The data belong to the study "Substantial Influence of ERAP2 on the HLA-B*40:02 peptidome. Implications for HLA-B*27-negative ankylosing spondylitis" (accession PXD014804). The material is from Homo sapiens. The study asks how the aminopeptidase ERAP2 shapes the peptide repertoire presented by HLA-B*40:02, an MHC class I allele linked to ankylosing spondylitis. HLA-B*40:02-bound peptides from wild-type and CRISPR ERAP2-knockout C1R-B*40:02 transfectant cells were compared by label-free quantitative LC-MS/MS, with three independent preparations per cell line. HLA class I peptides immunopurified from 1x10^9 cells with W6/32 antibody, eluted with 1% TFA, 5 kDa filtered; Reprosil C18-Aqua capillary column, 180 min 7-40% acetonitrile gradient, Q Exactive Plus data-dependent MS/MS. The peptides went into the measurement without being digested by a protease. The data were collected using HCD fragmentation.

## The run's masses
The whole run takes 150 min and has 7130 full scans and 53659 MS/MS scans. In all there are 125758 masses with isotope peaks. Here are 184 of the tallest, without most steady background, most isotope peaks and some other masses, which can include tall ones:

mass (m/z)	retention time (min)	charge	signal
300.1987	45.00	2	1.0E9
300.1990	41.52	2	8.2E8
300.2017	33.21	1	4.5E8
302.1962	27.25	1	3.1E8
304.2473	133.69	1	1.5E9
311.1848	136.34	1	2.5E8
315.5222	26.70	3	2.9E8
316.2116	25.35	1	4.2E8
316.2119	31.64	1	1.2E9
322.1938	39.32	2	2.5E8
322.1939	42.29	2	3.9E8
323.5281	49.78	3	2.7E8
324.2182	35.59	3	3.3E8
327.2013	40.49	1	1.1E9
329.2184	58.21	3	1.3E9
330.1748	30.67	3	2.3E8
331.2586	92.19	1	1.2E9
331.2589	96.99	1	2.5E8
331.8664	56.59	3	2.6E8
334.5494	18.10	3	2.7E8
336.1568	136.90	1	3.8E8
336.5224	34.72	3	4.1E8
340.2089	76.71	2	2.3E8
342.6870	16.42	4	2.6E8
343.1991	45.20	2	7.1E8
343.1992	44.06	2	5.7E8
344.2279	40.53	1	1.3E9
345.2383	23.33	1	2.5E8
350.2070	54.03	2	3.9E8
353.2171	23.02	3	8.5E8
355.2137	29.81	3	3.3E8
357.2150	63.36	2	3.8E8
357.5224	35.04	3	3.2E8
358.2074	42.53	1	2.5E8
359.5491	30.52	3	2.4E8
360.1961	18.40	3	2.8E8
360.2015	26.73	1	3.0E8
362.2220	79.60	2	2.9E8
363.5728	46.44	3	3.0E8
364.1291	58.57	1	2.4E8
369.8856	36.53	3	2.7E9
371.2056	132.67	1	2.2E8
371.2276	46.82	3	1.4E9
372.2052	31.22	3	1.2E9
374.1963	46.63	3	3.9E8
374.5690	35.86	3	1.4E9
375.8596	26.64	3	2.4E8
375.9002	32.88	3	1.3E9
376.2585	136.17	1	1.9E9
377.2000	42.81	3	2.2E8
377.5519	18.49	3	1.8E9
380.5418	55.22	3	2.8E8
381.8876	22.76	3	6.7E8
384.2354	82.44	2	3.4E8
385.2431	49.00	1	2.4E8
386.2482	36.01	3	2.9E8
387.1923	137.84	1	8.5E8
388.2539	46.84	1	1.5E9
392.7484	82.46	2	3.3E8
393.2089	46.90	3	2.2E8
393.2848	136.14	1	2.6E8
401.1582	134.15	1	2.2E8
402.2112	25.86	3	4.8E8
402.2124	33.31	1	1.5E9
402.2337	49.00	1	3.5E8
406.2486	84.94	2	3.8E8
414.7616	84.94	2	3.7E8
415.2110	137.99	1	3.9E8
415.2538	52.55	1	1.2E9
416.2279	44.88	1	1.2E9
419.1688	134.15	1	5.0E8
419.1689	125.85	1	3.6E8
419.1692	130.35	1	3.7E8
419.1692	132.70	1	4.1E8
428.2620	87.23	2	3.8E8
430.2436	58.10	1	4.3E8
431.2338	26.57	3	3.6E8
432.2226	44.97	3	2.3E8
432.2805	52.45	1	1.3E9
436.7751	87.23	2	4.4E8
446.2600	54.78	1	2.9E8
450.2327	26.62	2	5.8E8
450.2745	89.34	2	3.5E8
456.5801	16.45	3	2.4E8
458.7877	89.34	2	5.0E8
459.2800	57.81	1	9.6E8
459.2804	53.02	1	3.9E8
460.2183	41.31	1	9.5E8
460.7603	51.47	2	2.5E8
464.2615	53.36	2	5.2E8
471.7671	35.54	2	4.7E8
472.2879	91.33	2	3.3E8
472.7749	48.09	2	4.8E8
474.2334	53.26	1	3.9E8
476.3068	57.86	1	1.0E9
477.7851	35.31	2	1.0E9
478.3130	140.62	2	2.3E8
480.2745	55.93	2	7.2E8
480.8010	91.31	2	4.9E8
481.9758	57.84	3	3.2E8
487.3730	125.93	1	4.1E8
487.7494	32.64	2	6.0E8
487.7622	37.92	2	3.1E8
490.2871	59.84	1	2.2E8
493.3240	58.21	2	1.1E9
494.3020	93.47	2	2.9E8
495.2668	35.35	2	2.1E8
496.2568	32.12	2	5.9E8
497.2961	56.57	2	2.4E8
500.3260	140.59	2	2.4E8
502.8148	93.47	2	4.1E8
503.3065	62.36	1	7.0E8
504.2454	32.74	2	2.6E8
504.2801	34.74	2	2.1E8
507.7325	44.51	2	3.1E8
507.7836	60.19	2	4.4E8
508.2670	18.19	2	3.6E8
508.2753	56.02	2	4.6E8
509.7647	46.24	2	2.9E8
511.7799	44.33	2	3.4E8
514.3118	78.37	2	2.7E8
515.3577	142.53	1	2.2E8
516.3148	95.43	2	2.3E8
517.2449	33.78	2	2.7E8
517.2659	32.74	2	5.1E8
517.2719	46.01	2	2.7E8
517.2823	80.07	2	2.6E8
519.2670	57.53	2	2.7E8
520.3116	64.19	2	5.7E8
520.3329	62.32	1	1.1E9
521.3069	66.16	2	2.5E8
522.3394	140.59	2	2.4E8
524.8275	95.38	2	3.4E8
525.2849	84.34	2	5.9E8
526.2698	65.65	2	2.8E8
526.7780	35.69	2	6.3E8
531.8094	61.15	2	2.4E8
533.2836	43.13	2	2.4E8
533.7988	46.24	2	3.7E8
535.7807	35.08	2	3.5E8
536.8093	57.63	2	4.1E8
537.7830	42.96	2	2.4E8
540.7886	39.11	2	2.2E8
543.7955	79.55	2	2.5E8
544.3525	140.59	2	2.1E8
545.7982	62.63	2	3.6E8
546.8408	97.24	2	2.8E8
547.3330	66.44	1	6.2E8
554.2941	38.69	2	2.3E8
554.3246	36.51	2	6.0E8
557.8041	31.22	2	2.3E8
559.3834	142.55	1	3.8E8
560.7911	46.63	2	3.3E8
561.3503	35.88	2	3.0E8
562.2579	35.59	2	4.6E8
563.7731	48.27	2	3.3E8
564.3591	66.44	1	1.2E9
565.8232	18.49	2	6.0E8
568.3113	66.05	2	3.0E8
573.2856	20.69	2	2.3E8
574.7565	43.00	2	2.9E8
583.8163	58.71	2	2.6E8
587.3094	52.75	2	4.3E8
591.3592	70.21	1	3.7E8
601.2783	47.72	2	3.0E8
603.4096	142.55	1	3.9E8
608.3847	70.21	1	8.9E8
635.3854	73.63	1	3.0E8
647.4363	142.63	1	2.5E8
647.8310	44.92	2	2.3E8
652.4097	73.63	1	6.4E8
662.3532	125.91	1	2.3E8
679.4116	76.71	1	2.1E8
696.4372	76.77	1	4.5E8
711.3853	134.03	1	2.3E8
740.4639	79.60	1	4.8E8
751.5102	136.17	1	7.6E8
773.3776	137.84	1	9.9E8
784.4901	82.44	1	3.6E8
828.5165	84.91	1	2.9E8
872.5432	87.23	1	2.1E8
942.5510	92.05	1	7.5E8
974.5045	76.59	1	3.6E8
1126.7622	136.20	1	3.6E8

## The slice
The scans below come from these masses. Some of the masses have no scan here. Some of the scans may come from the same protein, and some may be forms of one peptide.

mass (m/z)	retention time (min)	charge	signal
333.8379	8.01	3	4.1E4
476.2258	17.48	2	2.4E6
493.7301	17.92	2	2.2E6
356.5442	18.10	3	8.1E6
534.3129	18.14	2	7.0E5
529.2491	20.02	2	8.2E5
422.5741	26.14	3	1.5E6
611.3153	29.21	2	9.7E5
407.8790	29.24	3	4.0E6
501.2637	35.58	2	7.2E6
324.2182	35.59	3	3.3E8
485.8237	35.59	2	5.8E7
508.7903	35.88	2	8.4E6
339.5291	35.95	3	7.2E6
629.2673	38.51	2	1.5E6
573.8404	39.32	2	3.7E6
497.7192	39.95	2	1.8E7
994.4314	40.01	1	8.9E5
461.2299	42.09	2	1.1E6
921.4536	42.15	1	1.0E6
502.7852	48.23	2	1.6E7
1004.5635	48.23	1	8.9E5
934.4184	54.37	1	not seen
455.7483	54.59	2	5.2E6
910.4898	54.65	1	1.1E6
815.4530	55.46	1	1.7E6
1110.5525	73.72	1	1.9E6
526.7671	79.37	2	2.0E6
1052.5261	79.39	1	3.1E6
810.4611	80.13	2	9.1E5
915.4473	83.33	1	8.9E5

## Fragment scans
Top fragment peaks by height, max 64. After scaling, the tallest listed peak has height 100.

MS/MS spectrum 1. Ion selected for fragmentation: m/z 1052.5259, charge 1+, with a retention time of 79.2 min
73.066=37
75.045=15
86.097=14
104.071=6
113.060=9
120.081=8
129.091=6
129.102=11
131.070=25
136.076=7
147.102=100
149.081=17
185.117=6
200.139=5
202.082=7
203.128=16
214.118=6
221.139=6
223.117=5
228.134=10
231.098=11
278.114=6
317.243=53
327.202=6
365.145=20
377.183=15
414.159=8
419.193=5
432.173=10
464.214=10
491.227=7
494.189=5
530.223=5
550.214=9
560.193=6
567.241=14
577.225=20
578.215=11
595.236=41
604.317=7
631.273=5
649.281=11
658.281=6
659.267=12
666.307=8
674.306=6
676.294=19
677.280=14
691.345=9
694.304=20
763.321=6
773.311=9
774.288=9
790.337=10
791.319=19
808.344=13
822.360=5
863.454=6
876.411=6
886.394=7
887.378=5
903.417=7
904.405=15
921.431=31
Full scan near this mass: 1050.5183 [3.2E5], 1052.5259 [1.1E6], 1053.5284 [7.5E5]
Proposed peptides:
  TESNYVNIL | near certain, 99%
Ion assignments:
b2	231.10
b4	432.17
b5	595.24
b6	694.30
b7	808.34
b8	921.43
b4-H2O	414.16
b5-H2O	577.23
b5-NH3	578.22
b6-H2O	676.29
b6-NH3	677.28
b7-H2O	790.34
b7-NH3	791.32
b8-H2O	903.42
b8-NH3	904.41
a5	567.24
a6	666.31
internal VNI	327.20
internal SNY	365.15
internal NYV	377.18
internal SNYV	464.21
internal NYVN	491.23
internal ESNY	494.19
immonium L/I	86.10
immonium Y	136.08

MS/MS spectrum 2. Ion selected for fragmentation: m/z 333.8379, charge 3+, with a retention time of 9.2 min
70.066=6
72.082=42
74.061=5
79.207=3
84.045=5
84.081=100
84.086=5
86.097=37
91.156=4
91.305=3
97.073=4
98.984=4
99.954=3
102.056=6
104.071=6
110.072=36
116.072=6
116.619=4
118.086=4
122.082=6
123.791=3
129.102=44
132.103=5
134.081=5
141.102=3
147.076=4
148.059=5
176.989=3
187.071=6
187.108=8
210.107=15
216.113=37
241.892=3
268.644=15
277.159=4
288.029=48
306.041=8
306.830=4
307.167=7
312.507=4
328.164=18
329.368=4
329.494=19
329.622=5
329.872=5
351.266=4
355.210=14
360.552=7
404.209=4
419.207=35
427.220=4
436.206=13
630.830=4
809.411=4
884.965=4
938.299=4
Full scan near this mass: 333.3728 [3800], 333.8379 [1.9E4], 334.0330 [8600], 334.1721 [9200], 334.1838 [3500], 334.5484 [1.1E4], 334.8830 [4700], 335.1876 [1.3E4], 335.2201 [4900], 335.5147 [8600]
Proposed peptides: no peptide assigned

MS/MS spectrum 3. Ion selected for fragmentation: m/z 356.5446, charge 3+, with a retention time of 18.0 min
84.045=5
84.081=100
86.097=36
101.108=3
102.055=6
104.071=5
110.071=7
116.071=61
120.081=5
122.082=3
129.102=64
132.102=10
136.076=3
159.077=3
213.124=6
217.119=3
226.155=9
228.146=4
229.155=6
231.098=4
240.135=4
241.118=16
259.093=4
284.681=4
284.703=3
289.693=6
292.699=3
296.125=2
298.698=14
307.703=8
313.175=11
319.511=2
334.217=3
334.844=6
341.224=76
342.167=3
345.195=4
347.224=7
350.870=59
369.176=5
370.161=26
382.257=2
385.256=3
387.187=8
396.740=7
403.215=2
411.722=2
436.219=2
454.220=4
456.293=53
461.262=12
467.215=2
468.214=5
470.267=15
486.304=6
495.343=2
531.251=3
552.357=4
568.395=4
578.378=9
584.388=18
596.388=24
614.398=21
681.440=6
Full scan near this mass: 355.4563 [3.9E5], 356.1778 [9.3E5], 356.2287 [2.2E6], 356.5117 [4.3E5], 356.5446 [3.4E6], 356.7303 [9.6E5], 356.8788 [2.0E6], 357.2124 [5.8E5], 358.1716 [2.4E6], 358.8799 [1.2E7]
Proposed peptides:
  KEEPKARPL | near certain, 99%
Ion assignments:
y1	132.10
y2	229.16
y3	385.26
y4	456.29
y5	584.39
y5^2	292.70
y6	681.44
y6^2	341.22
y8^2	470.27
b3	387.19
y7-H2O^2	396.74
y8-H2O^2	461.26
b2-H2O	240.14
b2-NH3	241.12
b3-H2O	369.18
b3-NH3	370.16
b4-NH3	467.22
a1	101.11
p-NH3^3	350.87
internal PK	226.16
internal AR	228.15
internal EE-CO	231.10
internal EE	259.09
immonium E-H2O	84.05
immonium K-NH3	84.08
immonium L/I	86.10
immonium E	102.06

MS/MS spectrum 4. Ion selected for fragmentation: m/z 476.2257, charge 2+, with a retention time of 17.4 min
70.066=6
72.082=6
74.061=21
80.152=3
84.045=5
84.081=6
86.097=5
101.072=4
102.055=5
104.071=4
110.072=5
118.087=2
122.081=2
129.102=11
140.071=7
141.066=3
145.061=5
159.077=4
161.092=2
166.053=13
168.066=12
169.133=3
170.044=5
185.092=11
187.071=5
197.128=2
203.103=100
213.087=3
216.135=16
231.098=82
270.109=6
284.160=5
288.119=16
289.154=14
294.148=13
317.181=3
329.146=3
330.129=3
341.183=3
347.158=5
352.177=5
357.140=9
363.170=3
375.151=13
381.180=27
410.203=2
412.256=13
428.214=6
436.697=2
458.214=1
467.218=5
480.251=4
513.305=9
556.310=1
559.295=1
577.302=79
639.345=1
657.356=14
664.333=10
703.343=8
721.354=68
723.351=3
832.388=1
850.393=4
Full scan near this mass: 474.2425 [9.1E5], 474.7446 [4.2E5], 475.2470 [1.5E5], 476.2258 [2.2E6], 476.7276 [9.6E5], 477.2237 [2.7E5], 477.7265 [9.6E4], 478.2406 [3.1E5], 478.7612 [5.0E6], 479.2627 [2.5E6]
Proposed peptides:
  TEGSPVSKM[Oxidation] | near certain, 99%
Ion assignments:
y1	166.05
y2	294.15
y3	381.18
y4	480.25
y5	577.30
y5^2	289.15
y6	664.33
y7	721.35
y8	850.39
b2	231.10
b3	288.12
b4	375.15
y3-CH4SO	317.18
y3-H2O	363.17
y5-CH4SO	513.31
y5-H2O	559.30
y7-CH4SO	657.36
y7-H2O	703.34
y7-H2O^2	352.18
y8-H2O	832.39
b2-H2O	213.09
b3-H2O	270.11
b4-H2O	357.14
a1	74.06
a2	203.10
a4	347.16
p-H2O^2	467.22
internal GS	145.06
internal EG-CO	159.08
internal PV-CO	169.13
internal SP	185.09
internal EG	187.07
internal PV	197.13
internal SK	216.14
internal SPV	284.16
internal GSPV	341.18
internal PVSK	412.26
immonium P	70.07
immonium V	72.08
immonium E-H2O	84.05
immonium K-NH3	84.08
immonium E	102.06

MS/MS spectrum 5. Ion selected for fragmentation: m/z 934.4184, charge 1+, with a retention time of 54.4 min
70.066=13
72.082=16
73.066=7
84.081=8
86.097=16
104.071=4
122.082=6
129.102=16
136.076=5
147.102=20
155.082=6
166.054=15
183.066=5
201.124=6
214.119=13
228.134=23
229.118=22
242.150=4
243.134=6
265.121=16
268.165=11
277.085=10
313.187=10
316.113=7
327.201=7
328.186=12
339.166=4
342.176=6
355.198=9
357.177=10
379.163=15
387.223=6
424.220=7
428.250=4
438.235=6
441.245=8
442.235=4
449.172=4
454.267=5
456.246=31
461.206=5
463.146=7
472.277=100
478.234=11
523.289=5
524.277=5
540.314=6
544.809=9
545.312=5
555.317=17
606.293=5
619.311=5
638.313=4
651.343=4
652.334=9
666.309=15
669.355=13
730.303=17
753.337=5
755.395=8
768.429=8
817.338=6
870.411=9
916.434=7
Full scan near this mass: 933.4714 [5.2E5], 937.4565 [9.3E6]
Proposed peptides:
  GEEM[Oxidation]PGLSV | near certain, 99%
Ion assignments:
y5	472.28
y6	619.31
b3	316.11
b4	463.15
b7	730.30
b8	817.34
y5-H2O	454.27
b7-CH4SO	666.31
b8-CH4SO	753.34
internal PGL	268.17
internal PGLS	355.20
immonium P	70.07
immonium V	72.08
immonium L/I	86.10
Further peaks fit a co-eluting peptide: VEVQVNVM[Oxidation] (1+, m/z 933.47): y1 166.05, b2 229.12, y2 265.12, b3 328.19, y3 379.16, b4 456.25, y4 478.23, y5 606.29, b6 669.36, b7 768.43

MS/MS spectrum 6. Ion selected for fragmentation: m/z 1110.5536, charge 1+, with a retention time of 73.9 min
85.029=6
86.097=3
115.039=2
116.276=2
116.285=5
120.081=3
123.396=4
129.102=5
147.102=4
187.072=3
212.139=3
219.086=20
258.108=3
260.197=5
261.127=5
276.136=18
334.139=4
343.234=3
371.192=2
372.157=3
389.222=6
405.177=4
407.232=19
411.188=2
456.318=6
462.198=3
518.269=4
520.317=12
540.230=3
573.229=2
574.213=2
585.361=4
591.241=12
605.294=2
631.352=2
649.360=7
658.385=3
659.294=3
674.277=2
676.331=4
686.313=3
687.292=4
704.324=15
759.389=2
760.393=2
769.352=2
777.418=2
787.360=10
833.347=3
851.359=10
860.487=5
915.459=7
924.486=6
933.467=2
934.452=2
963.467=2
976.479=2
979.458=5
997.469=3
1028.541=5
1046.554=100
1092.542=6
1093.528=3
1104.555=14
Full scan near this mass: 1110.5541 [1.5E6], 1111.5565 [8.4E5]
Proposed peptides:
  GEFQELM[Oxidation]KL | near certain, 99%
Ion assignments:
y2	260.20
y3	407.23
y4	520.32
y5	649.36
y6	777.42
y7	924.49
b2	187.07
b3	334.14
b4	462.20
b5	591.24
b6	704.32
b7	851.36
b8	979.46
y3-CH4SO	343.23
y3-H2O	389.22
y4-CH4SO	456.32
y5-CH4SO	585.36
y5-H2O	631.35
y6-NH3	760.39
y7-CH4SO	860.49
b5-H2O	573.23
b5-NH3	574.21
b6-H2O	686.31
b6-NH3	687.29
b7-CH4SO	787.36
b7-H2O	833.35
b8-CH4SO	915.46
a6	676.33
p-CH4SO	1046.55
p-H2O	1092.54
p-NH3	1093.53
internal QEL	371.19
internal EFQ	405.18
immonium L/I	86.10
immonium F	120.08

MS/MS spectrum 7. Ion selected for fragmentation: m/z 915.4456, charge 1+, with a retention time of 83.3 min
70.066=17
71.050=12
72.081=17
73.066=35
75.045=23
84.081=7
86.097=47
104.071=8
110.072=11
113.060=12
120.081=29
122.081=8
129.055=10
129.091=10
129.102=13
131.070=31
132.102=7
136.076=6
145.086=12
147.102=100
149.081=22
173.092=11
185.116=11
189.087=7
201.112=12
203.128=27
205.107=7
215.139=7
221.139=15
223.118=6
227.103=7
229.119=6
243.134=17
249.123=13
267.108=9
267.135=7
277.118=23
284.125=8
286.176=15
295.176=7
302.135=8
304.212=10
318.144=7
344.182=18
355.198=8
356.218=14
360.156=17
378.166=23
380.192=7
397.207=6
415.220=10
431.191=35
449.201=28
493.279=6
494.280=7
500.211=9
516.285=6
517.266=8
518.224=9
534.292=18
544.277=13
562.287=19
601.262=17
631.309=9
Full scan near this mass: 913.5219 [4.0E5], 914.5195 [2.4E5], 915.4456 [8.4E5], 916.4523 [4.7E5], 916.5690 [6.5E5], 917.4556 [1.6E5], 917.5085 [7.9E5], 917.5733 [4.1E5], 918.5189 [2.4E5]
Proposed peptides:
  FETALSTF | near certain, 99%
Ion assignments:
y2	267.14
b2	277.12
b3	378.17
b4	449.20
b5	562.29
b4-H2O	431.19
b5-H2O	544.28
b6-H2O	631.31
a2	249.12
a5	534.29
internal ETA-H2O	284.13
internal TAL	286.18
internal ETA	302.14
internal ETAL	415.22
immonium L/I	86.10
immonium F	120.08

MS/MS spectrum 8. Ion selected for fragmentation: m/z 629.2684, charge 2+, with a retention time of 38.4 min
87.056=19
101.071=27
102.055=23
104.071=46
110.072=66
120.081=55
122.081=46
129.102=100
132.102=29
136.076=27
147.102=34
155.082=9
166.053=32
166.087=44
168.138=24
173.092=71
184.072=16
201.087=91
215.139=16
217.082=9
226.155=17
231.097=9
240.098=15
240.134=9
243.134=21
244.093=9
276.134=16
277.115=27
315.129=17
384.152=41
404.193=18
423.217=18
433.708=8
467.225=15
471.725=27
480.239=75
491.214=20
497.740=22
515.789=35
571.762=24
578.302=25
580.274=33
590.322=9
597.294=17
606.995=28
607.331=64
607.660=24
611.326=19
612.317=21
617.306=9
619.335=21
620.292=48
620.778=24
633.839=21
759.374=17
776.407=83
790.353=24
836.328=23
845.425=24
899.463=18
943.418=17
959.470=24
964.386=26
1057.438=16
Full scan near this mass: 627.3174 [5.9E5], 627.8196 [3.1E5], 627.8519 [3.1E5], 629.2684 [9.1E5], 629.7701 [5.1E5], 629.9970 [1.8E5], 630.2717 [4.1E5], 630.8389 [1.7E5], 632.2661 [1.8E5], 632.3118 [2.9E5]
Proposed peptides: no peptide assigned

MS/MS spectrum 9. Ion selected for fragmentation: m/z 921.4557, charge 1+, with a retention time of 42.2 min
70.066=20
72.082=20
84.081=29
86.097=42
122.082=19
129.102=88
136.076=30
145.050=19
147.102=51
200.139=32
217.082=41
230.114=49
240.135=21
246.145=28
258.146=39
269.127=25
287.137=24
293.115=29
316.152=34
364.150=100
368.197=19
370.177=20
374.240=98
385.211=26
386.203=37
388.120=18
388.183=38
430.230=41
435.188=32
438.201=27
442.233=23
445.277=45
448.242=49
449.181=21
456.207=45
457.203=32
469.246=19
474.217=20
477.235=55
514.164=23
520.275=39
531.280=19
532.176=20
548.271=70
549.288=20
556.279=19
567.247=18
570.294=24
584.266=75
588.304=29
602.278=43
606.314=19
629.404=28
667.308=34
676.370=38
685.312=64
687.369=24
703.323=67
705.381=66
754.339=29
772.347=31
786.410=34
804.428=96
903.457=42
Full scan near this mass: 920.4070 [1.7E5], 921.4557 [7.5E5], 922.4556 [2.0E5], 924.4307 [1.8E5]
Proposed peptides:
  SEVGTQTSI | near certain, 99%
Ion assignments:
y4	448.24
y5	549.29
y6	606.31
y7	705.38
b2	217.08
b3	316.15
b5	474.22
b6	602.28
b7	703.32
y4-H2O	430.23
y5-H2O	531.28
y6-H2O	588.30
y7-H2O	687.37
b5-H2O	456.21
b6-H2O	584.27
b7-H2O	685.31
b8-H2O	772.35
p-H2O	903.46
internal VGT-H2O	240.14
internal VGT	258.15
internal GTQ-H2O	269.13
internal GTQ	287.14
internal VGTQ	386.20
internal GTQT	388.18
immonium V	72.08
immonium L/I	86.10

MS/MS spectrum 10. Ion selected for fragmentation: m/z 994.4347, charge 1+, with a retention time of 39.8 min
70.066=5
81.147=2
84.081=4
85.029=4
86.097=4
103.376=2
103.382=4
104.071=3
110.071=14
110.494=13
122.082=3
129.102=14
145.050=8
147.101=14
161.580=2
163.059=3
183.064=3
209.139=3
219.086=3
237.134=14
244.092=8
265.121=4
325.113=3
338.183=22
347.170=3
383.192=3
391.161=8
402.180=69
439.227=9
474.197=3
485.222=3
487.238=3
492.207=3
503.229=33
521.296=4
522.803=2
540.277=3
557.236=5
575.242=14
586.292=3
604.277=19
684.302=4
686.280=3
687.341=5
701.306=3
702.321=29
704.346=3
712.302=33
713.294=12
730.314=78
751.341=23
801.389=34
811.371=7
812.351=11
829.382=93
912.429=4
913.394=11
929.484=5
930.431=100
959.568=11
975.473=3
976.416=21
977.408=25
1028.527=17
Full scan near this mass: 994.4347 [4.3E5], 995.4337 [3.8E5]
Proposed peptides:
  NEFTTHVM[Oxidation] | near certain, 99%
Ion assignments:
y2	265.12
y3	402.18
y4	503.23
y5	604.28
y6	751.34
b2	244.09
b3	391.16
b4	492.21
b6	730.31
b7	829.38
y3-CH4SO	338.18
y4-CH4SO	439.23
y4-H2O	485.22
y5-CH4SO	540.28
y6-CH4SO	687.34
b4-H2O	474.20
b5-H2O	575.24
b6-H2O	712.30
b6-NH3	713.29
b7-H2O	811.37
b7-NH3	812.35
a6	702.32
a7	801.39
p-CH4SO	930.43
p-H2O	976.42
p-NH3	977.41
internal HV-CO	209.14
internal HV	237.13
immonium H	110.07

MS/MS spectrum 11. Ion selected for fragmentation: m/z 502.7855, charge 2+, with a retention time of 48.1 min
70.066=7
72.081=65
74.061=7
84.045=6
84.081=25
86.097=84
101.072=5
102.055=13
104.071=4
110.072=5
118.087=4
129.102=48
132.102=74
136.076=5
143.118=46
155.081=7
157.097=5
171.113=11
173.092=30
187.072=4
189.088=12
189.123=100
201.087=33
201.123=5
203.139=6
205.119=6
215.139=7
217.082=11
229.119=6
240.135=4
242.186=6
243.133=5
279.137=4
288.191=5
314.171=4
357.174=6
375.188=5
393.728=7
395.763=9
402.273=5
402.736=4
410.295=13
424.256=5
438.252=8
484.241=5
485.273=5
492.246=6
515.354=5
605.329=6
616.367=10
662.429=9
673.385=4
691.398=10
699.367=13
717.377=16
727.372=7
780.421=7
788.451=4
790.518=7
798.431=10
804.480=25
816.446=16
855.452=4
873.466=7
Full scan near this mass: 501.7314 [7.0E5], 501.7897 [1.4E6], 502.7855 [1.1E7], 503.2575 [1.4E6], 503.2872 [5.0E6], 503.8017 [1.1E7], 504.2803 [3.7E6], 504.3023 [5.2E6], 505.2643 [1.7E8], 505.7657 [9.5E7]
Proposed peptides:
  AELKSSTVGL | near certain, 99%
Ion assignments:
y1	132.10
y2	189.12
y3	288.19
y7	691.40
y8	804.48
b2	201.09
b3	314.17
b7	717.38
b8	816.45
b9	873.47
y2-H2O	171.11
y7-H2O	673.39
b4-H2O	424.26
b7-H2O	699.37
b8-H2O	798.43
b9-H2O	855.45
a2	173.09
a8	788.45
internal VG-CO	129.10
internal VG	157.10
internal ST	189.09
internal TV	201.12
internal EL-CO	215.14
internal LK	242.19
internal EL	243.13
internal SSTV	375.19
immonium V	72.08
immonium T	74.06
immonium E-H2O	84.05
immonium K-NH3	84.08
immonium L/I	86.10
immonium E	102.06

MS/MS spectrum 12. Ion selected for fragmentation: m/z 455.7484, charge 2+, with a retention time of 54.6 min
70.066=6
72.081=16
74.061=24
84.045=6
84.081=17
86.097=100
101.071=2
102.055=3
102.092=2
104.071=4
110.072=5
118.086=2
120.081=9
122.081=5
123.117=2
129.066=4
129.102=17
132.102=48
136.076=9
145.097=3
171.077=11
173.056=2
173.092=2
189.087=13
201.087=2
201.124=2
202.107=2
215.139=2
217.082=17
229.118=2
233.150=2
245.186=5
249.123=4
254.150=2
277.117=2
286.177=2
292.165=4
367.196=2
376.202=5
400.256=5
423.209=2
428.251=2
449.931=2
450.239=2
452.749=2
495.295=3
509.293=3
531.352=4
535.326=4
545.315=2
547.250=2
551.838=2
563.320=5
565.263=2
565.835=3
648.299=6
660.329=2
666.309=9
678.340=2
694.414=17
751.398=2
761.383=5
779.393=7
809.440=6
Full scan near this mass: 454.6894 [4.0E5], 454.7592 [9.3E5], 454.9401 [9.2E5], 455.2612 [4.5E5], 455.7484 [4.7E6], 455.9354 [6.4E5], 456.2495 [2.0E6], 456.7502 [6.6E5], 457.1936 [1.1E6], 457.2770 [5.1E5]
Proposed peptides:
  TDYKGTLL | near certain, 99%
Ion assignments:
y1	132.10
y2	245.19
y5	531.35
y6	694.41
y7	809.44
b2	217.08
b5	565.26
b6	666.31
b7	779.39
b5-H2O	547.25
b6-H2O	648.30
b7-H2O	761.38
a1	74.06
a2	189.09
a7	751.40
internal TL	215.14
internal YK	292.17
internal KGTL	400.26
immonium K-NH3	84.08
immonium L/I	86.10
immonium Y	136.08

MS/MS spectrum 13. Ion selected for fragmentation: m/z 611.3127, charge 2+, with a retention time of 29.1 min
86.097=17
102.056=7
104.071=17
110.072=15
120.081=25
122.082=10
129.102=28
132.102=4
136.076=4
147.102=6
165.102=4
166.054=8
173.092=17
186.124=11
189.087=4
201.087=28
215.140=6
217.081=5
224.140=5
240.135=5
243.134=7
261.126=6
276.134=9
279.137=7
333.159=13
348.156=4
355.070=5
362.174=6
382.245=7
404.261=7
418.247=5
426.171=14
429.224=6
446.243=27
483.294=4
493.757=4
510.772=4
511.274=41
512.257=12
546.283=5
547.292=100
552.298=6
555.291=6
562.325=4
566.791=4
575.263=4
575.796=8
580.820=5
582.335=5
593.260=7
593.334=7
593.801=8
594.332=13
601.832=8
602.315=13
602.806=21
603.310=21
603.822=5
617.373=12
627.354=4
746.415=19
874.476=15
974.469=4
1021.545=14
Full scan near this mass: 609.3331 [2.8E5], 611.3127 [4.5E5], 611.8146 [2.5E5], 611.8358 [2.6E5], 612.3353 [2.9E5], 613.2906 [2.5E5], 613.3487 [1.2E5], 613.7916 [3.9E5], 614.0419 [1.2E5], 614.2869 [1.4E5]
Proposed peptides:
  AEFQENVRKT | near certain, 99%
Ion assignments:
y3	404.26
y5	617.37
y6	746.42
y7	874.48
y8	1021.55
y8^2	511.27
y9^2	575.80
b2	201.09
b3	348.16
b8	974.47
y1-H2O	102.06
y7-NH3^2	429.22
y9-H2O^2	566.79
a2	173.09
p-H2O^2	602.32
p-NH3^2	602.81
immonium F	120.08
p-NH3^2 isotope	603.31

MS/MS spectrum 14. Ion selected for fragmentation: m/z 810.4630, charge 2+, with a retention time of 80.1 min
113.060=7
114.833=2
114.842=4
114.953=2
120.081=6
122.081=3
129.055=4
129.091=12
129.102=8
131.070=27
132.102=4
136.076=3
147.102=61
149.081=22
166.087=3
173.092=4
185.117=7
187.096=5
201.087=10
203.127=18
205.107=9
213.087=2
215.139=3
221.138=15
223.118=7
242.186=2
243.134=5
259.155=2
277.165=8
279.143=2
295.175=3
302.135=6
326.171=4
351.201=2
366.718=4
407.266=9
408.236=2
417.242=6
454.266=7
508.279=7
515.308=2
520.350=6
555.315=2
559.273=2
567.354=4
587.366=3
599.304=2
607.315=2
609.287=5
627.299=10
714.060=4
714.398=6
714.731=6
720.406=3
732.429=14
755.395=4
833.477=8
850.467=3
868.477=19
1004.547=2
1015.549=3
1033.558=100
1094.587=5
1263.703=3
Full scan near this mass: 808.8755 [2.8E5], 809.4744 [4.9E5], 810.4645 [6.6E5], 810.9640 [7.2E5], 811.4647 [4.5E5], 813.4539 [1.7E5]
Proposed peptides: unassigned

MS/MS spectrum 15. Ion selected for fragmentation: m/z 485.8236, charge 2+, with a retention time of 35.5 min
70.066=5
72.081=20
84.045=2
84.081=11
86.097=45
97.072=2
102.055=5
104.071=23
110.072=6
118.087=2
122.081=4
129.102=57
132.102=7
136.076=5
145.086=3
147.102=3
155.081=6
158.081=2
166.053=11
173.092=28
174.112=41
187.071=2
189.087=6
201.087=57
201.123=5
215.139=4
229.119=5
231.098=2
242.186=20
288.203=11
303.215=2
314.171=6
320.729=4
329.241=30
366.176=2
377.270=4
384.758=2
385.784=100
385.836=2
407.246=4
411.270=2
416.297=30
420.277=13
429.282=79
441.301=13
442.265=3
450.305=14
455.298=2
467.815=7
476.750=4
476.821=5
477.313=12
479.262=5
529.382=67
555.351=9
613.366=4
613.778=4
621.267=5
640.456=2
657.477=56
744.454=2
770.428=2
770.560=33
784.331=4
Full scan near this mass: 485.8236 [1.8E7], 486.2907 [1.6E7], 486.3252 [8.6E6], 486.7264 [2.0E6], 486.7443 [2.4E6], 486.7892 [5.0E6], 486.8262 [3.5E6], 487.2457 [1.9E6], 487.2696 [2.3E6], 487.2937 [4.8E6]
Proposed peptides:
  AELKIKRL | near certain, 99%
Ion assignments:
y1	132.10
y2	288.20
y3	416.30
y4	529.38
y5	657.48
y5^2	329.24
y6	770.56
y6^2	385.78
y7^2	450.31
b2	201.09
b3	314.17
b4	442.27
b5	555.35
b7^2	420.28
y5-NH3	640.46
y5-NH3^2	320.73
y6-NH3^2	377.27
y7-H2O^2	441.30
b7-H2O^2	411.27
a2	173.09
p-H2O^2	476.82
p-NH3^2	477.31
internal LK	242.19
immonium E-H2O	84.05
immonium K-NH3	84.08
immonium L/I	86.10
immonium E	102.06

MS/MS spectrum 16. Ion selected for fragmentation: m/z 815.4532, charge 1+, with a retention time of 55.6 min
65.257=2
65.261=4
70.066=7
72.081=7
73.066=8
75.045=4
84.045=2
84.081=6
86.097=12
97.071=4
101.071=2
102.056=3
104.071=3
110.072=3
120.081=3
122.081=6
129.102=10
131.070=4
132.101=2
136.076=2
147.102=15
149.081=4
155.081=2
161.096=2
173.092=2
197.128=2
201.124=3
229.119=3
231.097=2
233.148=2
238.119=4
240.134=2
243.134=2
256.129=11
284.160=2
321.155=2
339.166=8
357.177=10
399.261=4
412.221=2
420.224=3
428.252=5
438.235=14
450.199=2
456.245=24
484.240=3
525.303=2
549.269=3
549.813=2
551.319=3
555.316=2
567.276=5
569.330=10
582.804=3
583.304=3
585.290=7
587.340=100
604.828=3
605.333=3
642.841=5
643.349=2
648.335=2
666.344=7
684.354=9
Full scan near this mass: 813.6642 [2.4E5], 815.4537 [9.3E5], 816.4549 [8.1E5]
Proposed peptides:
  LDQVEVL | likely, 80%
Ion assignments:
y1	132.10
y5	587.34
b2	229.12
b3	357.18
b4	456.25
b5	585.29
b6	684.35
y5-H2O	569.33
b4-H2O	438.24
b5-H2O	567.28
b6-H2O	666.34
a2	201.12
a4	428.25
immonium V	72.08
immonium E-H2O	84.05
immonium L/I	86.10
immonium Q	101.07
immonium E	102.06

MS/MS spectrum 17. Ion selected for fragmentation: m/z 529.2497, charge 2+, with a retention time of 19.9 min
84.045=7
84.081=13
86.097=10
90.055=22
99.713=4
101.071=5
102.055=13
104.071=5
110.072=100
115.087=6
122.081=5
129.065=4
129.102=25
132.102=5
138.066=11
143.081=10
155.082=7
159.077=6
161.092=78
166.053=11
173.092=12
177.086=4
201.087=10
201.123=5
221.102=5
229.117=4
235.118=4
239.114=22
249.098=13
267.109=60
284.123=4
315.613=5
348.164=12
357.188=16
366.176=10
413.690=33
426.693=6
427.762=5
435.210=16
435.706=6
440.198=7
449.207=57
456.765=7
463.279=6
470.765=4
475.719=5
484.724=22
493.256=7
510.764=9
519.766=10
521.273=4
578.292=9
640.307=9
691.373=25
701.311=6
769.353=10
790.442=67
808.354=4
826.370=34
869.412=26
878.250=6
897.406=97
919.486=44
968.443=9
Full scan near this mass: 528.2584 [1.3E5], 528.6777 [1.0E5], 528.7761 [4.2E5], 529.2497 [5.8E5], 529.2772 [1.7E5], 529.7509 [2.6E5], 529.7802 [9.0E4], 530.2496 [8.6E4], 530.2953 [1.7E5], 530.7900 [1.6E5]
Proposed peptides:
  AERPGEEGAAA | near certain, 99%
Ion assignments:
y1	90.06
y2	161.09
y8	701.31
b2	201.09
b3	357.19
b6	640.31
b7	769.35
b8	826.37
b8^2	413.69
b9	897.41
b9^2	449.21
b10	968.44
b10^2	484.72
y2-H2O	143.08
b5-H2O	493.26
b8-H2O	808.35
b9-H2O^2	440.20
b10-H2O^2	475.72
a2	173.09
a9	869.41
internal GA-CO	101.07
internal GA	129.07
internal PG	155.08
internal PGE	284.12
immonium E-H2O	84.05
immonium E	102.06

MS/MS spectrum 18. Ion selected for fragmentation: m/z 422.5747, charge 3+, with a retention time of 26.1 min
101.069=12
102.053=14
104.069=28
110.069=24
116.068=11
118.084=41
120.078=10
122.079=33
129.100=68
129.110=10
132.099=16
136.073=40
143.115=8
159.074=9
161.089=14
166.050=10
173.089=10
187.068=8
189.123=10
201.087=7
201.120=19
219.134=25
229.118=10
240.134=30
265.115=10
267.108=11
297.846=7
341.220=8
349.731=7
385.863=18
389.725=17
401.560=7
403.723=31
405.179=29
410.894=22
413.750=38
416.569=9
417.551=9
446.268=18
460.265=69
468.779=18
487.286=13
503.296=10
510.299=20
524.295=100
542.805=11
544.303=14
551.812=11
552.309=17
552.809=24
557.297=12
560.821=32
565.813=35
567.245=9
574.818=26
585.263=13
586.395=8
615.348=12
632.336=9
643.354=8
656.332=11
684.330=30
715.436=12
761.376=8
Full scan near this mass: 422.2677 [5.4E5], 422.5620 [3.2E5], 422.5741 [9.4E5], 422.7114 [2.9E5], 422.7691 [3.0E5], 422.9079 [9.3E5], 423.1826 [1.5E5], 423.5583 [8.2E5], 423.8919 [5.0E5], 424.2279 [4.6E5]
Proposed peptides:
  RERHQVIQTV | very likely, 85%
Ion assignments:
y1	118.08
y2	219.13
b6^2	403.72
b7^2	460.27
b8^2	524.30
b9^2	574.82
b9-H2O^2	565.81
p-H2O^3	416.57
internal QVI	341.22
immonium H	110.07

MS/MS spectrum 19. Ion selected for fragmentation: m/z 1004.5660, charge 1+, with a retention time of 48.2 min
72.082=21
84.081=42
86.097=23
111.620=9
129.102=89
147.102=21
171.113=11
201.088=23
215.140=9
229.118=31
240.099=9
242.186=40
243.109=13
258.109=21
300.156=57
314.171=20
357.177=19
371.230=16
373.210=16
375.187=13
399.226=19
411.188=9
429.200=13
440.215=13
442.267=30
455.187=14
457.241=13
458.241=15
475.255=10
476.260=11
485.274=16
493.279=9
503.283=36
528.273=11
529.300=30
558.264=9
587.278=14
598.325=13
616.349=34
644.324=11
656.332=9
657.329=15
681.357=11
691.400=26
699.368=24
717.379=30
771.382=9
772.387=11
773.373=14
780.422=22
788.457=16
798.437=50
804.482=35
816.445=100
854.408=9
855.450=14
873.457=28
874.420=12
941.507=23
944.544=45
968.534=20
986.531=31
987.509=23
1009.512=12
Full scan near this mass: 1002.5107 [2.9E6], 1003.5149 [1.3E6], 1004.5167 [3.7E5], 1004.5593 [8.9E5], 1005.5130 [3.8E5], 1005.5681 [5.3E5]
The same neutral mass as scan 11, at another charge and at about the same time. Recurring here: that scan's b2, b3, b7, b8, y7 and y8.
Proposed peptides:
  AELKSSTVGL | near certain, 99%
Ion assignments:
y7	691.40
y8	804.48
b2	201.09
b3	314.17
b4	442.27
b5	529.30
b7	717.38
b8	816.45
y2-H2O	171.11
y4-H2O	371.23
b6-H2O	598.33
b7-H2O	699.37
b8-H2O	798.44
b9-H2O	855.45
a8	788.46
internal SSTV	375.19
immonium V	72.08
immonium K-NH3	84.08
immonium L/I	86.10

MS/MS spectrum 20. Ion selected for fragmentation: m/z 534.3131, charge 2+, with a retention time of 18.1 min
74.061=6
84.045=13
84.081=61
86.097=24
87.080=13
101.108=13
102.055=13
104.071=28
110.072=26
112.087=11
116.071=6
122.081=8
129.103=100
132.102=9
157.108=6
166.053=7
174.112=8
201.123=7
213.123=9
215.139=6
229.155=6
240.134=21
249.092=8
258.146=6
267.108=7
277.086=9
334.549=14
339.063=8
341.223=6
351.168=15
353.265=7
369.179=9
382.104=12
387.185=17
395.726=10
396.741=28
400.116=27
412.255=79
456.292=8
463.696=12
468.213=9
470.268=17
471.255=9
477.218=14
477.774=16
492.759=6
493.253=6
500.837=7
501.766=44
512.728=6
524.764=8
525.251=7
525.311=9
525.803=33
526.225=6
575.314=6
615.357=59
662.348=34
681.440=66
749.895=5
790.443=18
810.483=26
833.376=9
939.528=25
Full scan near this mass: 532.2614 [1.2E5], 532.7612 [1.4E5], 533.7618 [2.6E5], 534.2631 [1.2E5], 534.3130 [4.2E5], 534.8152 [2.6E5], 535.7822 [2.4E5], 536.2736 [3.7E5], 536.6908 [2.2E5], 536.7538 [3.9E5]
Same neutral mass as scan 3, at another charge and at about the same time. Shared peaks include scan 3's b3, y1, y2, y4, y6, y6^2 and y8^2.
Proposed peptides:
  KEEPKARPL | near certain, 99%
Ion assignments:
y1	132.10
y2	229.16
y4	456.29
y6	681.44
y6^2	341.22
y7	810.48
y8	939.53
y8^2	470.27
b2	258.15
b3	387.19
y7-H2O^2	396.74
b2-H2O	240.13
b3-H2O	369.18
a1	101.11
p-H2O^2	525.31
p-NH3^2	525.80
immonium E-H2O	84.05
immonium K-NH3	84.08
immonium L/I	86.10
immonium E	102.06
immonium R-NH3	112.09

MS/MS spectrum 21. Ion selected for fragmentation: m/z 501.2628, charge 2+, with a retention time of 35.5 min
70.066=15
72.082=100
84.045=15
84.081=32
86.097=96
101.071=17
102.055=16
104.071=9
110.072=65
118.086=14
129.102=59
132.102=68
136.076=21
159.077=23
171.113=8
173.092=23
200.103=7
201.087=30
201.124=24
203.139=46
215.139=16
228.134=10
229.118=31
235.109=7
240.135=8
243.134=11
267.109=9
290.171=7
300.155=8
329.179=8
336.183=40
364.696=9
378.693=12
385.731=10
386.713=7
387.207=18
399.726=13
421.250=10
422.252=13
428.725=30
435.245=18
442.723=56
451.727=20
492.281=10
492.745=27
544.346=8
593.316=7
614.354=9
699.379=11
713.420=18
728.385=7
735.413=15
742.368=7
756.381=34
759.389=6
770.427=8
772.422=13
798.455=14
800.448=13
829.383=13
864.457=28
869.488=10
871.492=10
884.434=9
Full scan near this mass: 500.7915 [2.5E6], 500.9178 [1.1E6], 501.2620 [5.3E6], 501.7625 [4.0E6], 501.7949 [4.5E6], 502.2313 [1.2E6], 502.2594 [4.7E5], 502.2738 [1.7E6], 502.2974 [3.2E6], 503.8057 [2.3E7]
Proposed peptides:
  HERIGYQV | near certain, 99%
Ion assignments:
y1	118.09
y6	735.41
y7	864.46
b2	267.11
b5	593.32
b6	756.38
b6^2	378.69
b7	884.43
b7^2	442.72
y2-H2O	228.13
y2-NH3	229.12
a6	728.39
p-NH3^2	492.75
immonium V	72.08
immonium E-H2O	84.05
immonium L/I	86.10
immonium Q	101.07
immonium E	102.06
immonium H	110.07
immonium Y	136.08
Further peaks fit a co-eluting peptide: KEKEVVSAL (2+, m/z 501.80): y1 132.10, y2 203.14, y3 290.17, b5 614.35, b6 713.42, b7 800.45, b8 871.49

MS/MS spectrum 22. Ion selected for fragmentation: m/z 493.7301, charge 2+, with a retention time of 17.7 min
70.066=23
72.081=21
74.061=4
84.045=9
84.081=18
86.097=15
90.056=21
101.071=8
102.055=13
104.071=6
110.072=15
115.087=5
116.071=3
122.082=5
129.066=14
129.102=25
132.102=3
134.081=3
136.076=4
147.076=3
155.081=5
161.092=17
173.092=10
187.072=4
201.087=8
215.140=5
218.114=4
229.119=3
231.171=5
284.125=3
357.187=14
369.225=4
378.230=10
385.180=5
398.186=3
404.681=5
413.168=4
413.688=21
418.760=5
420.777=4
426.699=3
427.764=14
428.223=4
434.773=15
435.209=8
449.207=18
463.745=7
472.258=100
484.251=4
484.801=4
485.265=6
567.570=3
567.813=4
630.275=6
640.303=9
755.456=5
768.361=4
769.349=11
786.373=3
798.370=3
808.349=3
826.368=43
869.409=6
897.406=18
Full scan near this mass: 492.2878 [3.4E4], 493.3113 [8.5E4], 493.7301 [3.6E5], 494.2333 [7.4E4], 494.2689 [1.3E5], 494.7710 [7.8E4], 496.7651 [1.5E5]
Relative to scan 17, this peptide measures about 71.04 Da lighter. Recurring here: that scan's b6, b7, b8, b8^2, b9, b9^2, y1 and y2. Moved by the same mass: that scan's y8 to 630.28 (y7 here).
Proposed peptides:
  AERPGEEGAA | near certain, 99%
Ion assignments:
y1	90.06
y2	161.09
y3	218.11
y7	630.28
y8	786.37
b2	201.09
b3	357.19
b6	640.30
b7	769.35
b7^2	385.18
b8	826.37
b8^2	413.69
b9	897.41
b9^2	449.21
y8-H2O	768.36
b8-H2O^2	404.68
a2	173.09
a8	798.37
a9	869.41
internal PGE	284.13
internal PGEE	413.17
immonium P	70.07
immonium E-H2O	84.05
immonium E	102.06

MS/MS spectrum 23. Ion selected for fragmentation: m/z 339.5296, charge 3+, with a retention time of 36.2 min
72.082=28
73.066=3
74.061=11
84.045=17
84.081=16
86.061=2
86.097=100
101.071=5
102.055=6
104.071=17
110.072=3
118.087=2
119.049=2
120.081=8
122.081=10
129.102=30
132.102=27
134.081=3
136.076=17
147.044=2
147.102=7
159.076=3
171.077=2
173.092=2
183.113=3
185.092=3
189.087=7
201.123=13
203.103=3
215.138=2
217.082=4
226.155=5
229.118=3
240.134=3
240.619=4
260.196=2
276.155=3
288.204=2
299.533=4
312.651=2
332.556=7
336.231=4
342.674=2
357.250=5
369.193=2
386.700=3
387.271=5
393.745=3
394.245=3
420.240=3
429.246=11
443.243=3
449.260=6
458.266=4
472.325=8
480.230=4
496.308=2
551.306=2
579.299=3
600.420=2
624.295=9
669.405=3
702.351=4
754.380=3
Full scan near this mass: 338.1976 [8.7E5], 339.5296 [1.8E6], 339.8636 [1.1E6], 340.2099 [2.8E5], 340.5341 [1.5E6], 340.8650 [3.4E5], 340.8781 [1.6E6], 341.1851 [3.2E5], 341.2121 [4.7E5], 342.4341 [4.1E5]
Proposed peptides:
  TEDAKARLL | near certain, 99%
Ion assignments:
y1	132.10
y4	472.33
y5	600.42
y6^2	336.23
y7^2	393.75
y8^2	458.27
b7^2	386.70
b8^2	443.24
y8-H2O^2	449.26
b7-H2O	754.38
a1	74.06
a2	203.10
immonium E-H2O	84.05
immonium K-NH3	84.08
immonium L/I	86.10
immonium E	102.06

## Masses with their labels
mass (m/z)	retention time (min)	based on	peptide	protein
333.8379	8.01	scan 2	unassigned	-
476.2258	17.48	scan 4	TEGSPVSKM[Oxidation]	FAM83D
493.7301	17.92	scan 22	AERPGEEGAA	FAM83D
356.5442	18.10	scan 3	KEEPKARPL	C9orf78
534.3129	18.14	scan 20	KEEPKARPL	C9orf78
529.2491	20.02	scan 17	AERPGEEGAAA	FAM83D
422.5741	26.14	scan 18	RERHQVIQTV	ADNP
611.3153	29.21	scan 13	AEFQENVRKT	SPC25
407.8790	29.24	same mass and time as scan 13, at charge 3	AEFQENVRKT	SPC25
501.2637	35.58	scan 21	HERIGYQV	ADNP
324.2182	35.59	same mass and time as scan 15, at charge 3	AELKIKRL	RPL7
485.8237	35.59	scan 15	AELKIKRL	RPL7
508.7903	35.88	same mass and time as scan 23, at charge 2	TEDAKARLL	C9orf78
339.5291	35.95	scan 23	TEDAKARLL	C9orf78
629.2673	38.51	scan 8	unassigned	-
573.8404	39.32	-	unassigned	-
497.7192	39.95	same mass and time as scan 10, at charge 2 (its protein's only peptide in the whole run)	NEFTTHVM[Oxidation]	PBX1 (or a close relative) (rests on one peptide)
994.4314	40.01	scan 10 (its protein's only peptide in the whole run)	NEFTTHVM[Oxidation]	PBX1 (or a close relative) (rests on one peptide)
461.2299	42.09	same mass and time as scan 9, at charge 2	SEVGTQTSI	FAM83D
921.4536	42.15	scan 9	SEVGTQTSI	FAM83D
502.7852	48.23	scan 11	AELKSSTVGL	FAM50A (or a close relative)
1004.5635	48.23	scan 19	AELKSSTVGL	FAM50A (or a close relative)
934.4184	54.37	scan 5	GEEM[Oxidation]PGLSV	FAM83D
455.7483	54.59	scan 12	TDYKGTLL	TIPRL
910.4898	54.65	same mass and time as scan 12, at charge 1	TDYKGTLL	TIPRL
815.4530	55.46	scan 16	LDQVEVL (uncertain)	-
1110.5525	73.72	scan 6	GEFQELM[Oxidation]KL	MED4
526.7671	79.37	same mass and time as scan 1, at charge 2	TESNYVNIL	ECT2
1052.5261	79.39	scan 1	TESNYVNIL	ECT2
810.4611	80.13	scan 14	unassigned	-
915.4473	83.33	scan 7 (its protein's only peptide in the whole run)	FETALSTF	UBALD2 (rests on one peptide)

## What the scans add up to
- Scans 3, 20 and 23: 2 peptides of Splicing factor C9orf78 (C9orf78, Q9NZ63). These scans cover residues 190-198 and 240-248 of its 289 residues.
- Scans 4, 5, 9, 17 and 22: 5 peptides of Protein FAM83D (FAM83D, Q9H4H8). These scans cover residues 72-82, 396-413 and 459-467 of its 585 residues.
- Scans 18 and 21: 2 peptides of Activity-dependent neuroprotector homeobox protein (ADNP, Q9H2P0). These scans cover residues 244-251 and 644-653 of its 1102 residues.